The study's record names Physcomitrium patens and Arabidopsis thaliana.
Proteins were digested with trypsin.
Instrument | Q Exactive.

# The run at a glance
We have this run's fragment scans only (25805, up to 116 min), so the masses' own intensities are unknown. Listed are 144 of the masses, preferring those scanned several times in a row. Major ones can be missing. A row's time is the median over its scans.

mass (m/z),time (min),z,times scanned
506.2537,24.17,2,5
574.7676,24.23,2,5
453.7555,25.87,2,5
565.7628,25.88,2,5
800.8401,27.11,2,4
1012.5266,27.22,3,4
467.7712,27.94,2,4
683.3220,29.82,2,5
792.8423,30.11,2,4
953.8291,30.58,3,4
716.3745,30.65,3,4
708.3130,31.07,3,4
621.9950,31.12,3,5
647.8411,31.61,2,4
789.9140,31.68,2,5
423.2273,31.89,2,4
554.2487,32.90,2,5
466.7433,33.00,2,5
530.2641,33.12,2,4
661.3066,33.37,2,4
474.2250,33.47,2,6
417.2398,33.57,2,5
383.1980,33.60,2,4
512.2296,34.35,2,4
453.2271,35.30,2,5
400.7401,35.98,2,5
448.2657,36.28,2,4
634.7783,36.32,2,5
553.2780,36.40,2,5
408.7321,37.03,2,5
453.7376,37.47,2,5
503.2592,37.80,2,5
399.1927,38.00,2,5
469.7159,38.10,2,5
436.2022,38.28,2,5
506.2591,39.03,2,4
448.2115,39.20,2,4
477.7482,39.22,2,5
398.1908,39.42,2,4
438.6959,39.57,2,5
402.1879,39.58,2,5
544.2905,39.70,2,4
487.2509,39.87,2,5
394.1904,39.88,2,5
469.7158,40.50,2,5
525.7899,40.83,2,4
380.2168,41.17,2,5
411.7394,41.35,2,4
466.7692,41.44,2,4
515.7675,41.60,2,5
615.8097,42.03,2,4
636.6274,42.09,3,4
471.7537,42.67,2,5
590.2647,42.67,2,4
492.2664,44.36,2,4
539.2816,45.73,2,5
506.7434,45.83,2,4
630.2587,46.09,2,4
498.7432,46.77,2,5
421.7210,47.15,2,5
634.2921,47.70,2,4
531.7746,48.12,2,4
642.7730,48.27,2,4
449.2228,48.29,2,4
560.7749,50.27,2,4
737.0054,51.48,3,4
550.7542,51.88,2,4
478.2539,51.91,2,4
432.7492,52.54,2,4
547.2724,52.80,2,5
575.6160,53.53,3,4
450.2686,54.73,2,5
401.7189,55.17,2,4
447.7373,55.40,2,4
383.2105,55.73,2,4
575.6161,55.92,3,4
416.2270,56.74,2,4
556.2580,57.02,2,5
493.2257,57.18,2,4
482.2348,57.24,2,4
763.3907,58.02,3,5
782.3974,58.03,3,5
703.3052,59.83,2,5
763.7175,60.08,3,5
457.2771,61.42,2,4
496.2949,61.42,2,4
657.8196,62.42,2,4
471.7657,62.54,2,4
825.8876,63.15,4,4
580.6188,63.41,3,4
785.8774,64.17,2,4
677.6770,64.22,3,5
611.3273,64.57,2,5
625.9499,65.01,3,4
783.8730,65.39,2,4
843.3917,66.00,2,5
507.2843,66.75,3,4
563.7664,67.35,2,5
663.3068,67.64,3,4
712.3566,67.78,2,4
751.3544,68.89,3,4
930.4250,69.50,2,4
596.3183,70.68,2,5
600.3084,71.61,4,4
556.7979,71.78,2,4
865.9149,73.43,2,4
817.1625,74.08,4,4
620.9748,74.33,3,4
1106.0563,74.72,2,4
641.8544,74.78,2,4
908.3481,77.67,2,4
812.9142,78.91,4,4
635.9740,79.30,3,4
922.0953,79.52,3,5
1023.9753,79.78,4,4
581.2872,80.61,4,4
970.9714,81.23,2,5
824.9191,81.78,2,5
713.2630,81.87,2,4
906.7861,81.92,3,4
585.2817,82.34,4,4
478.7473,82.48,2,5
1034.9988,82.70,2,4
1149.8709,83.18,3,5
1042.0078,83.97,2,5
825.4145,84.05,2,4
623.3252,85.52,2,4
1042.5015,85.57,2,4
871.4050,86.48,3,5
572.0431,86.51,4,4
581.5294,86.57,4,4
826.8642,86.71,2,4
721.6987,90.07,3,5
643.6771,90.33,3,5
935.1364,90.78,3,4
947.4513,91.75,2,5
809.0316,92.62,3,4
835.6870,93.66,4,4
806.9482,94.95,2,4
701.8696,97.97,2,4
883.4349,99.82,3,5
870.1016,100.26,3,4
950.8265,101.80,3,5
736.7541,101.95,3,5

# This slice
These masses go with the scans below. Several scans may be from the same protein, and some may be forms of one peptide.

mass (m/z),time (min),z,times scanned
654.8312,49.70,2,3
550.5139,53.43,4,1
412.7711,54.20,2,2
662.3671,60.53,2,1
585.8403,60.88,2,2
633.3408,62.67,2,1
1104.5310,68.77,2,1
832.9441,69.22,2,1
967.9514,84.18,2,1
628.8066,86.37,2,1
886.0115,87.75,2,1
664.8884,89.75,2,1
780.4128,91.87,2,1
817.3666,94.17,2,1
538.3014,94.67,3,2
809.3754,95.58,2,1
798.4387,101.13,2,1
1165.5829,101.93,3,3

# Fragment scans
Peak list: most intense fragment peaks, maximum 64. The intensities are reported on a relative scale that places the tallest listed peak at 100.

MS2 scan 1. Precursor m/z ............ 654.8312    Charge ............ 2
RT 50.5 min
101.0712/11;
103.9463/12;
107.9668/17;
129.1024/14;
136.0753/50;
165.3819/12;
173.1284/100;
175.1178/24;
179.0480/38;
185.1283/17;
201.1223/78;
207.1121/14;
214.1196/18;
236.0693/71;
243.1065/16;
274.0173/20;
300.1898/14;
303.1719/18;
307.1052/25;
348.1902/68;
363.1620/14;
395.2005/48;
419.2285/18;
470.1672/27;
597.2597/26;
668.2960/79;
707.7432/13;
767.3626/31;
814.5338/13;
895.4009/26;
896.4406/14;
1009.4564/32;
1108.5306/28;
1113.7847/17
Top candidate: TVVNQVASN(+0.98)GYR
Estimated probability: 0.99
Alternatives: nothing close
Source protein: Ribosomal eL28/Mak16 domain-containing protein (LOC112293640, A0A2K1L0F1)
What each peak is: 175.1178 [y1], 395.2005 [y3], 597.2597 [y5], 668.2960 [y6], 767.3626 [y7], 1009.4564 [y9], 1108.5306 [y10], 201.1223 [b2], 300.1898 [b3], 896.4406 [b9-H2O], 173.1284 [a2], 243.1065 [int(NQ)], 101.0712 [immonium Q], 136.0753 [immonium Y]

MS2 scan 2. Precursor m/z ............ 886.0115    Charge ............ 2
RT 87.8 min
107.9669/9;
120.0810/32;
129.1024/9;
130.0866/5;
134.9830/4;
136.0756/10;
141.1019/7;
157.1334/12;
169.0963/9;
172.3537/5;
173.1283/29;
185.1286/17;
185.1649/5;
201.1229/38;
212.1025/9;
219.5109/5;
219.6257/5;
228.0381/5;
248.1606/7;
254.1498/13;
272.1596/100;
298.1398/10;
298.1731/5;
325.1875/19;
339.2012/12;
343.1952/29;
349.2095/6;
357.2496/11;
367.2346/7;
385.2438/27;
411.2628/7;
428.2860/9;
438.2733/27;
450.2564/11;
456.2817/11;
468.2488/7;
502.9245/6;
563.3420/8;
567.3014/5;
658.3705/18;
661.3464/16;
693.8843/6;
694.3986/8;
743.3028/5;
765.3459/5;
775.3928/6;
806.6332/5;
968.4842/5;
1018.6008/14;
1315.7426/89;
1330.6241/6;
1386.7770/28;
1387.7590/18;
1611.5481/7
Top candidate: TVAIAPAEGLSVVLTTTK
Estimated probability: 0.99
Alternatives: nothing close
Source protein: Ribosomal eL28/Mak16 domain-containing protein (LOC112293640, A0A2K1L0F1)
What each peak is: 248.1606 [y2], 349.2095 [y3], 450.2564 [y4], 563.3420 [y5], 1018.6008 [y10], 1315.7426 [y13], 658.3705 [y13 2+], 1386.7770 [y14], 693.8843 [y14 2+], 201.1229 [b2], 272.1596 [b3], 385.2438 [b4], 456.2817 [b5], 129.1024 [y1-H2O], 130.0866 [y1-NH3], 254.1498 [b3-H2O], 367.2346 [b4-H2O], 438.2733 [b5-H2O], 173.1283 [a2], 357.2496 [a4], 428.2860 [a5], 141.1019 [int(AP-CO)], 157.1334 [int(AI-CO)], 169.0963 [int(AP)], 185.1286 [int(AI)], 298.1398 [int(PAE)]

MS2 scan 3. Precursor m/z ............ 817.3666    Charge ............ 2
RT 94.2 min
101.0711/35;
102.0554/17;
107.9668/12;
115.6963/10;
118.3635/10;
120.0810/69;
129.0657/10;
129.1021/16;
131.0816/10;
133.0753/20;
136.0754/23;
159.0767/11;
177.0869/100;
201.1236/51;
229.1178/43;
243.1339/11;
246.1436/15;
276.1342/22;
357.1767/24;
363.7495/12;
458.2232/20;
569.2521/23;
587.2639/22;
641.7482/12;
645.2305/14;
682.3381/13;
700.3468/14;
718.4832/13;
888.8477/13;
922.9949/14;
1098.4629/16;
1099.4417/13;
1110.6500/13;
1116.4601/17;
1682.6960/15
Top candidate: DLQTEIDDGEVEISA
Estimated probability: 0.90
Alternatives: nothing close
Source protein: a variant or close relative of Uncharacterized protein (LOC112283168, A9RKD8)
What each peak is: 177.0869 [y2], 229.1178 [b2], 357.1767 [b3], 458.2232 [b4], 587.2639 [b5], 700.3468 [b6], 1116.4601 [b10], 159.0767 [y2-H2O], 569.2521 [b5-H2O], 682.3381 [b6-H2O], 1098.4629 [b10-H2O], 1099.4417 [b10-NH3], 201.1236 [a2], 243.1339 [int(EI)], 101.0711 [immonium Q], 102.0554 [immonium E]

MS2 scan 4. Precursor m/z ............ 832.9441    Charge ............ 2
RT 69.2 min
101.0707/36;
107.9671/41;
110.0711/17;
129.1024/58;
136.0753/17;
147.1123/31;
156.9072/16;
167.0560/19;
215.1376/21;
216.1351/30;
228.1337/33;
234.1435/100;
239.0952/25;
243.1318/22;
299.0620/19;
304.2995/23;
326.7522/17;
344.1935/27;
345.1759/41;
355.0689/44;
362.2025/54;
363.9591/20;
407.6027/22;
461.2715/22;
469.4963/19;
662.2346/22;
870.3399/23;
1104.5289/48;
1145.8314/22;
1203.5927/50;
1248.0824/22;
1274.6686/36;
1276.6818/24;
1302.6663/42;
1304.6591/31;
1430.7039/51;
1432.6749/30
Top candidate: LEGAFRPFGEVVQSK at M+1
Estimated probability: 0.90
Alternatives: nothing close
Source protein: Glycine-rich RNA binding protein (PpGRP1, Q8LPB2)
What each peak is: 147.1123 [y1], 234.1435 [y2], 362.2025 [y3], 461.2715 [y4], 243.1318 [b2], 1104.5289 [b10], 1203.5927 [b11], 1302.6663 [b12], 1430.7039 [b13], 129.1024 [y1-H2O], 216.1351 [y2-H2O], 344.1935 [y3-H2O], 345.1759 [y3-NH3], 1276.6818 [y11-NH3], 215.1376 [a2], 228.1337 [int(VQ)], 101.0707 [immonium Q]

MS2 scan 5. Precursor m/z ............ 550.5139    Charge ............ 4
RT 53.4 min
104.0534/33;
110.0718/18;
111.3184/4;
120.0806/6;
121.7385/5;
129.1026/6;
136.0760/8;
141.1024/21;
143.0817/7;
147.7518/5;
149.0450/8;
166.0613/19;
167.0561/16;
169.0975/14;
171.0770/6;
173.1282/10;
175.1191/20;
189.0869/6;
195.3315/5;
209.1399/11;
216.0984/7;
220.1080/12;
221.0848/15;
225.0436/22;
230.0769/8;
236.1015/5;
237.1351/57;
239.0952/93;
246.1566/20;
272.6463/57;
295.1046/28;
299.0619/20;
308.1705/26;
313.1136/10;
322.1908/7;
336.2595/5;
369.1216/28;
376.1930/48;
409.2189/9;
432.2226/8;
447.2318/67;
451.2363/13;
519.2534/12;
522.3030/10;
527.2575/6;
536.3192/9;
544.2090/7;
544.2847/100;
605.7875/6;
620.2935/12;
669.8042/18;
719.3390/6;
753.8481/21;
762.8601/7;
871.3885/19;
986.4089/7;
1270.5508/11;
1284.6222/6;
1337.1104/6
Top candidate: VHATLYN(+0.98)SGHGAEVSMPAGSGR
Estimated probability: 0.85
Alternatives: other, probability 0.15
Source protein: Carbonic anhydrase (LOC112278061, A0A7I4FIW7)
What each peak is: 175.1191 [y1], 376.1930 [y4], 447.2318 [y5], 544.2847 [y6], 272.6463 [y6 2+], 237.1351 [b2], 308.1705 [b3], 409.2189 [b4], 522.3030 [b5], 669.8042 [b13 2+], 719.3390 [b14 2+], 762.8601 [b15 2+], 527.2575 [y6-NH3], 753.8481 [b15-H2O 2+], 209.1399 [a2], 141.1024 [int(PA-CO)], 169.0975 [int(PA)], 216.0984 [int(AGS)], 104.0534 [immonium M], 110.0718 [immonium H], 136.0760 [immonium Y]

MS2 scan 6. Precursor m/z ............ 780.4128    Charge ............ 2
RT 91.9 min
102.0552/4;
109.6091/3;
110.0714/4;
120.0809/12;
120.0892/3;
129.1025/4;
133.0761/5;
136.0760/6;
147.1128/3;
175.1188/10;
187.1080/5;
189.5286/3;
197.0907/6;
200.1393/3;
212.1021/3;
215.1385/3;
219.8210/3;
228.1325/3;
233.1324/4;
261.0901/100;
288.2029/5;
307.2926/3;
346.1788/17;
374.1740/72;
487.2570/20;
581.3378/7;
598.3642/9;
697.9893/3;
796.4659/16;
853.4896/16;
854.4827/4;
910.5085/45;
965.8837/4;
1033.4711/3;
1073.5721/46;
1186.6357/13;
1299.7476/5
Top candidate: (+42.01)-AM(+15.99)ILYGGPTPNVIR
Estimated probability: 0.99
Alternatives: nothing close
Source protein: glutathione transferase (GSTF3, A9RSP0)
What each peak is: 175.1188 [y1], 288.2029 [y2], 598.3642 [y5], 796.4659 [y7], 853.4896 [y8], 910.5085 [y9], 1073.5721 [y10], 1299.7476 [y12], 261.0901 [b2], 374.1740 [b3], 487.2570 [b4], 581.3378 [y5-NH3], 197.0907 [b2-CH4SO], 346.1788 [a3], 212.1021 [int(PN)], 136.0760 [immonium Y]

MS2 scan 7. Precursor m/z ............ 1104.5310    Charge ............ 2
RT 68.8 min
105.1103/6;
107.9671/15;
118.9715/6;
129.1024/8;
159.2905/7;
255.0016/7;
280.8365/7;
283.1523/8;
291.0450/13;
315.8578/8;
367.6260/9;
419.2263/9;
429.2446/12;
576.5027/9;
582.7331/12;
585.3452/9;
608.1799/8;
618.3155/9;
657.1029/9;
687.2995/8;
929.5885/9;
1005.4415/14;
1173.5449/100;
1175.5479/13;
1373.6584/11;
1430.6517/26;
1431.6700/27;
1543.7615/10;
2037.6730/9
Top candidate: VGESFGSIGSLPAGSQDQAGQSK at M+1
Estimated probability: 0.90
Alternatives: nothing close
Source protein: Uncharacterized protein (LOC112291947, A0A2K1JH32)
What each peak is: 419.2263 [y4], 618.3155 [y6], 1005.4415 [y10], 1173.5449 [y12], 1373.6584 [y14], 1543.7615 [y16], 129.1024 [a2]

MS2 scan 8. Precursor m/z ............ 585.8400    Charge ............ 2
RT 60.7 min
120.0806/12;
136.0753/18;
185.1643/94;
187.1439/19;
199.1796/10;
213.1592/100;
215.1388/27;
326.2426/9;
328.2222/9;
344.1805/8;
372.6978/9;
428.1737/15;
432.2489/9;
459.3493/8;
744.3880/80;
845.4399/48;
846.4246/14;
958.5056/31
Top candidate: VLITPTNDLGK
Estimated probability: 0.90
Alternatives: nothing close
Source protein: 26S proteasome non-ATPase regulatory subunit 4 homolog (Mcb1, Q9LM05)
What each peak is: 432.2489 [y4], 744.3880 [y7], 372.6978 [y7 2+], 845.4399 [y8], 958.5056 [y9], 213.1592 [b2], 326.2426 [b3], 185.1643 [a2], 187.1439 [int(IT-CO)], 215.1388 [int(IT)], 328.2222 [int(LIT)], 428.1737 [int(PTND)]

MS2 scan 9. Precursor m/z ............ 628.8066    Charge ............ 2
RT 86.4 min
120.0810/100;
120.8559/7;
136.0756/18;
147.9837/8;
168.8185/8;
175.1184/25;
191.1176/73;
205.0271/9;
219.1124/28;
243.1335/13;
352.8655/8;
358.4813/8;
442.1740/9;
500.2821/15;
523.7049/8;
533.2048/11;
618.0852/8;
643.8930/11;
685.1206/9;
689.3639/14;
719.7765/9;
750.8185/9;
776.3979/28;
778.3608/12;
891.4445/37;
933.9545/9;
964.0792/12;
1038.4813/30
Top candidate: AFFDSTGGLWR
Estimated probability: 0.99
Alternatives: nothing close
Source protein: NAD(P)H dehydrogenase (quinone) (LOC112274137, A9U3P8)
What each peak is: 175.1184 [y1], 689.3639 [y6], 776.3979 [y7], 891.4445 [y8], 1038.4813 [y9], 219.1124 [b2], 191.1176 [a2], 120.0810 [immonium F]

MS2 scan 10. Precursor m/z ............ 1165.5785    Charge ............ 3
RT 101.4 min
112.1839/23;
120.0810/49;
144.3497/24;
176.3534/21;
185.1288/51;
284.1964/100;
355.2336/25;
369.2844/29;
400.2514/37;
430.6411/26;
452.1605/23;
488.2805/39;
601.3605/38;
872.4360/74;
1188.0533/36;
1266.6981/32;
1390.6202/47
Top candidate: LAVIGFLFEEGGESEFLAQ(+0.98)FAHEVPSSNSPGVK at M+1
Estimated probability: 0.60
Alternatives: other, probability 0.40
Source protein: Carbonic anhydrase (LOC112278061, A0A7I4FIW7), if the peptide is right
What each peak is: 400.2514 [y4], 872.4360 [y9], 1188.0533 [y23 2+], 1390.6202 [y26 2+], 185.1288 [b2], 284.1964 [b3], 601.3605 [b6], 120.0810 [immonium F]

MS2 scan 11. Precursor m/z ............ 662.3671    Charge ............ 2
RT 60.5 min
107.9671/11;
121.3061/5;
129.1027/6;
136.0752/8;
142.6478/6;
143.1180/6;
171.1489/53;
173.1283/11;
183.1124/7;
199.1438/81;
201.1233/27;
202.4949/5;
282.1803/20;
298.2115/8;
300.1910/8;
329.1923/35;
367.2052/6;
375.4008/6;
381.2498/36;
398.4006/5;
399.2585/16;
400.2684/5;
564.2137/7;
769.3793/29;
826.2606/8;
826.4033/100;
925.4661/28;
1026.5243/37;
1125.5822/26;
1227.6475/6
Top candidate: VVVTVGPVEDGPR
Estimated probability: 0.99
Alternatives: nothing close
Source protein: NAD(P)-binding domain-containing protein (LOC112284269, A0A2K1L8C3)
What each peak is: 329.1923 [y3], 769.3793 [y7], 826.4033 [y8], 925.4661 [y9], 1026.5243 [y10], 1125.5822 [y11], 199.1438 [b2], 298.2115 [b3], 399.2585 [b4], 381.2498 [b4-H2O], 171.1489 [a2], 173.1283 [int(VT-CO)], 183.1124 [int(VT-H2O)], 201.1233 [int(VT)], 282.1803 [int(VVT-H2O)], 300.1910 [int(VVT)]

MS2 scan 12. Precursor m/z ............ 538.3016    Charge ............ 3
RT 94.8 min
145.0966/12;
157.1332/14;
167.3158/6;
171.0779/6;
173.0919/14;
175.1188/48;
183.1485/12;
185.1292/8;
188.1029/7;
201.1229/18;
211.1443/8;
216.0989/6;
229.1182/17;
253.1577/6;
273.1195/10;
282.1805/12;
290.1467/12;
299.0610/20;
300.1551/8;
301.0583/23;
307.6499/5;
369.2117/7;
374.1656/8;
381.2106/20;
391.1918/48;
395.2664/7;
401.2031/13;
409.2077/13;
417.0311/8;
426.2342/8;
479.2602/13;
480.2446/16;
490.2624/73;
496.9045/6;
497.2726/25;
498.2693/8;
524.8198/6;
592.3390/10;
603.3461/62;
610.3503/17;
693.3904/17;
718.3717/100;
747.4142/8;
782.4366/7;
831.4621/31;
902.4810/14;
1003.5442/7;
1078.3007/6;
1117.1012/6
Top candidate: QSPIAITALDLVTDR
Estimated probability: 0.99
Alternatives: nothing close
Source protein: Carbonic anhydrase (LOC112278061, A0A7I4FIW7)
What each peak is: 175.1188 [y1], 290.1467 [y2], 391.1918 [y3], 490.2624 [y4], 603.3461 [y5], 718.3717 [y6], 831.4621 [y7], 902.4810 [y8], 1003.5442 [y9], 216.0989 [b2], 426.2342 [b4], 497.2726 [b5], 610.3503 [b6], 782.4366 [b8], 273.1195 [y2-NH3], 374.1656 [y3-NH3], 409.2077 [b4-NH3], 479.2602 [b5-H2O], 480.2446 [b5-NH3], 592.3390 [b6-H2O], 693.3904 [b7-H2O], 188.1029 [a2], 145.0966 [int(TA-CO)], 157.1332 [int(IA-CO)], 173.0919 [int(TA)], 183.1485 [int(PI-CO)], 185.1292 [int(IA)], 201.1229 [int(VT)], 211.1443 [int(PI)], 229.1182 [int(LD)], 282.1805 [int(PIA)], 300.1551 [int(ALD)], 369.2117 [int(SPIA)], 395.2664 [int(PIAI)], 401.2031 [int(TALD)]

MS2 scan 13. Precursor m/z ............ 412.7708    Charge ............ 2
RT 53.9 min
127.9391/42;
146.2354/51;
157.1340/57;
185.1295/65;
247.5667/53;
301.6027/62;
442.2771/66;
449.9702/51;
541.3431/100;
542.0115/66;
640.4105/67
Top candidate: LAVVAPVR
Estimated probability: 0.90
Alternatives: nothing close
Source protein: Galactose oxidase-like Early set domain-containing protein (LOC112294628, A9T6J0)
What each peak is: 442.2771 [y4], 541.3431 [y5], 640.4105 [y6], 185.1295 [b2], 157.1340 [a2]

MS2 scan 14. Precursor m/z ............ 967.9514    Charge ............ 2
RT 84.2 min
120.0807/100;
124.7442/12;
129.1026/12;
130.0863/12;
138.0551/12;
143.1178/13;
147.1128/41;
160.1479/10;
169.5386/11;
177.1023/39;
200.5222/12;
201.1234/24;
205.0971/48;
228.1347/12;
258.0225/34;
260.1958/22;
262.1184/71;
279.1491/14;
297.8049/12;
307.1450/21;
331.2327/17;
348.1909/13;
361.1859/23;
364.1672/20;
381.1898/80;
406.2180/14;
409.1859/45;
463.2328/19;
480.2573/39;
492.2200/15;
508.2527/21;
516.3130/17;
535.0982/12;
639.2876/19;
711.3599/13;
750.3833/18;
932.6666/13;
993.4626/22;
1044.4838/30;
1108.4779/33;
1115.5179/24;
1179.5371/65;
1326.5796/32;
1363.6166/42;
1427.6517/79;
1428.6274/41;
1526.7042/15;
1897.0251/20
Top candidate: GFGFVTFADENSM(+15.99)NAAIK
Estimated probability: 0.99
Alternatives: nothing close
Source protein: Glycine-rich RNA binding protein (PpGRP1, Q8LPB2)
What each peak is: 147.1128 [y1], 260.1958 [y2], 331.2327 [y3], 516.3130 [y5], 750.3833 [y7], 993.4626 [y9], 1108.4779 [y10], 1179.5371 [y11], 1326.5796 [y12], 1427.6517 [y13], 1526.7042 [y14], 205.0971 [b2], 262.1184 [b3], 409.1859 [b4], 508.2527 [b5], 129.1026 [y1-H2O], 130.0863 [y1-NH3], 177.1023 [a2], 381.1898 [a4], 480.2573 [a5], 201.1234 [int(VT)], 348.1909 [int(FVT)], 120.0807 [immonium F]

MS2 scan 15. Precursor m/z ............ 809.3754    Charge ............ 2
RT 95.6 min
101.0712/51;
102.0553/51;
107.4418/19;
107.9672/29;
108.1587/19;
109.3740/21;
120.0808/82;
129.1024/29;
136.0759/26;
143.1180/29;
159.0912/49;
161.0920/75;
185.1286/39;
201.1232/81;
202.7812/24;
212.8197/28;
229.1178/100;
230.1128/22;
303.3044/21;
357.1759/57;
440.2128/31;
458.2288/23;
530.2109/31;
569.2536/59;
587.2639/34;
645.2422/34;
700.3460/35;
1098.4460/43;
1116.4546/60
Top candidate: DLQTEIDDGEVEIAA
Estimated probability: 0.99
Alternatives: nothing close
Source protein: a variant or close relative of Uncharacterized protein (LOC112283168, A9RKD8)
What each peak is: 161.0920 [y2], 229.1178 [b2], 357.1759 [b3], 458.2288 [b4], 587.2639 [b5], 700.3460 [b6], 1116.4546 [b10], 440.2128 [b4-H2O], 569.2536 [b5-H2O], 1098.4460 [b10-H2O], 201.1232 [a2], 185.1286 [int(IA)], 230.1128 [int(QT)], 101.0712 [immonium Q], 102.0553 [immonium E]

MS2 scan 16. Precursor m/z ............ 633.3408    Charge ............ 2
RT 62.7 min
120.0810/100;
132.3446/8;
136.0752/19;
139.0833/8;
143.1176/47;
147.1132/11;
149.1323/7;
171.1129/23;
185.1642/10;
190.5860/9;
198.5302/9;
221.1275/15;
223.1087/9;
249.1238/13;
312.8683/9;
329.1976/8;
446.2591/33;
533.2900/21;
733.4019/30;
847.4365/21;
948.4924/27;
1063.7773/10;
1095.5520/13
Top candidate: GIFTNVTSPTTK
Estimated probability: 0.99
Alternatives: nothing close
Source protein: Sedoheptulose-1,7-bisphosphatase, chloroplastic (LOC112282587, A0A2K1KIH9)
What each peak is: 147.1132 [y1], 446.2591 [y4], 533.2900 [y5], 847.4365 [y8], 948.4924 [y9], 1095.5520 [y10], 171.1129 [b2], 733.4019 [b7], 143.1176 [a2], 221.1275 [int(FT-CO)], 249.1238 [int(FT)], 120.0810 [immonium F]

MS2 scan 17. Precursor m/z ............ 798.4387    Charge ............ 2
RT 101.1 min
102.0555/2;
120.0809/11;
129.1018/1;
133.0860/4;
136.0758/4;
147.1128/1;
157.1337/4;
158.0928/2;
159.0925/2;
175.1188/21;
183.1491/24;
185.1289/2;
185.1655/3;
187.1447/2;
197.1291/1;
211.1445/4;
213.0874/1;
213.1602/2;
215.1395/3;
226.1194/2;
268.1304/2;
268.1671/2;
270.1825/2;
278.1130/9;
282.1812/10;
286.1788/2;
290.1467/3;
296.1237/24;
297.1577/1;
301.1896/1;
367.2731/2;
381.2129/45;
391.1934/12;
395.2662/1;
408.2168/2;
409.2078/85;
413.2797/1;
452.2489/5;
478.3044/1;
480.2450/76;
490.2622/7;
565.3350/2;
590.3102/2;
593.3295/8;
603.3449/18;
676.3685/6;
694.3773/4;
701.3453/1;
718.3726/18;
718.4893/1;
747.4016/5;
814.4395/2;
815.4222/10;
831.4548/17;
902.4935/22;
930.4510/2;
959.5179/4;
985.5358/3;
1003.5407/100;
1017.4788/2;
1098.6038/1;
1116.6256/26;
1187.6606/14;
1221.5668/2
Relative to scan 12, this peptide measures about 17.02 Da lighter. Shared peaks include that scan's y2, y3, y4, y5, y6, y7, y8 and y9. Moved by the same mass: scan 12's b4 to 409.2078, b5 to 480.2450, b6 to 593.3295.
Top candidate: (-17.03)-QSPIAITALDLVTDR
Estimated probability: 0.99
Alternatives: nothing close
Source protein: Carbonic anhydrase (LOC112278061, A0A7I4FIW7)
What each peak is: 175.1188 [y1], 290.1467 [y2], 391.1934 [y3], 490.2622 [y4], 603.3449 [y5], 718.3726 [y6], 831.4548 [y7], 902.4935 [y8], 1003.5407 [y9], 1116.6256 [y10], 1187.6606 [y11], 296.1237 [b3], 409.2078 [b4], 480.2450 [b5], 593.3295 [b6], 694.3773 [b7], 158.0928 [y1-NH3], 701.3453 [y6-NH3], 985.5358 [y9-H2O], 278.1130 [b3-H2O], 676.3685 [b7-H2O], 747.4016 [b8-H2O], 268.1304 [a3], 381.2129 [a4], 452.2489 [a5], 565.3350 [a6], 157.1337 [int(IA-CO)], 183.1491 [int(PI-CO)], 185.1289 [int(IA)], 185.1655 [int(LV-CO)], 187.1447 [int(IT-CO)], 197.1291 [int(IT-H2O)], 211.1445 [int(PI)], 213.1602 [int(LV)], 215.1395 [int(IT)], 282.1812 [int(PIA)], 395.2662 [int(PIAI)]

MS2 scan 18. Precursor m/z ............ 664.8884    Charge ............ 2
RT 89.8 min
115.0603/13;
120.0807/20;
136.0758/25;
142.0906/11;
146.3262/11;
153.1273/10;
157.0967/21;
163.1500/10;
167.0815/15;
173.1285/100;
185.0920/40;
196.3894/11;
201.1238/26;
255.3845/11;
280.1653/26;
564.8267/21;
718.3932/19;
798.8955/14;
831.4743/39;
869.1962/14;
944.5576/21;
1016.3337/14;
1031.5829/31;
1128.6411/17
Top candidate: SIPSILELESLK
Estimated probability: 0.90
Alternatives: nothing close
Source protein: UTP--glucose-1-phosphate uridylyltransferase (LOC112290168, A0A2K1L6A2)
What each peak is: 718.3932 [y6], 831.4743 [y7], 944.5576 [y8], 1031.5829 [y9], 1128.6411 [y10], 564.8267 [y10 2+], 201.1238 [b2], 280.1653 [b3-H2O], 173.1285 [a2], 157.0967 [int(PS-CO)], 167.0815 [int(PS-H2O)], 185.0920 [int(PS)]

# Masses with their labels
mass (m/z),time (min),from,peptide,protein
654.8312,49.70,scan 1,TVVNQVASN(+0.98)GYR,Ribosomal eL28/Mak16 domain-containing protein (A0A2K1L0F1)
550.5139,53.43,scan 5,VHATLYN(+0.98)SGHGAEVSMPAGSGR,Carbonic anhydrase (A0A7I4FIW7)
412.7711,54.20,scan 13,LAVVAPVR,Galactose oxidase-like Early set domain-containing protein (A9T6J0)
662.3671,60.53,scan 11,VVVTVGPVEDGPR,NAD(P)-binding domain-containing protein (A0A2K1L8C3)
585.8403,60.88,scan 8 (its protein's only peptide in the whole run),VLITPTNDLGK,Mcb1 (rests on one peptide)
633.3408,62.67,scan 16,GIFTNVTSPTTK,"Sedoheptulose-1,7-bisphosphatase, chloroplastic (A0A2K1KIH9)"
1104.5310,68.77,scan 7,VGESFGSIGSLPAGSQDQAGQSK at M+1,Uncharacterized protein (A0A2K1JH32)
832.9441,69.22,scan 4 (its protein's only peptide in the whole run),LEGAFRPFGEVVQSK at M+1,PpGRP1 (rests on one peptide)
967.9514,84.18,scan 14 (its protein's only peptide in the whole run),GFGFVTFADENSM(+15.99)NAAIK,PpGRP1 (rests on one peptide)
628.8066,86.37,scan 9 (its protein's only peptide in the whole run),AFFDSTGGLWR,NAD(P)H dehydrogenase (quinone) (A9U3P8) (rests on one peptide)
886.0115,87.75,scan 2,TVAIAPAEGLSVVLTTTK,Ribosomal eL28/Mak16 domain-containing protein (A0A2K1L0F1)
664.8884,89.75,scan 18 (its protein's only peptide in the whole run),SIPSILELESLK,UTP--glucose-1-phosphate uridylyltransferase (A0A2K1L6A2) (rests on one peptide)
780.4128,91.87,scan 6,(+42.01)-AM(+15.99)ILYGGPTPNVIR,GSTF3
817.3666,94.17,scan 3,DLQTEIDDGEVEISA,a variant or close relative of Uncharacterized protein (A9RKD8)
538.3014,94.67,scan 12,QSPIAITALDLVTDR,Carbonic anhydrase (A0A7I4FIW7)
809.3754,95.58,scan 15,DLQTEIDDGEVEIAA,a variant or close relative of Uncharacterized protein (A9RKD8)
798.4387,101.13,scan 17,(-17.03)-QSPIAITALDLVTDR,Carbonic anhydrase (A0A7I4FIW7)
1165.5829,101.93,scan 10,LAVIGFLFEEGGESEFLAQ(+0.98)FAHEVPSSNSPGVK at M+1 (uncertain),"Carbonic anhydrase (A0A7I4FIW7), if the peptide is right"

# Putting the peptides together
- Scans 1 and 2: 2 peptides of Ribosomal eL28/Mak16 domain-containing protein (LOC112293640, A0A2K1L0F1). These scans cover residues 56-73 and 99-110 of its 148 residues.
- Scans 3 and 15: 2 peptides of Uncharacterized protein (LOC112283168, A9RKD8) or of its close relatives.
- Scans 4 and 14: 2 peptides of Glycine-rich RNA binding protein (PpGRP1, Q8LPB2). These scans cover residues 23-37 and 49-66 of its 162 residues.
- Scans 5, 12 and 17: 2 peptides of Carbonic anhydrase (LOC112278061, A0A7I4FIW7). These scans cover residues 68-82 and 95-116 of its 355 residues. Scan 10 may belong here too.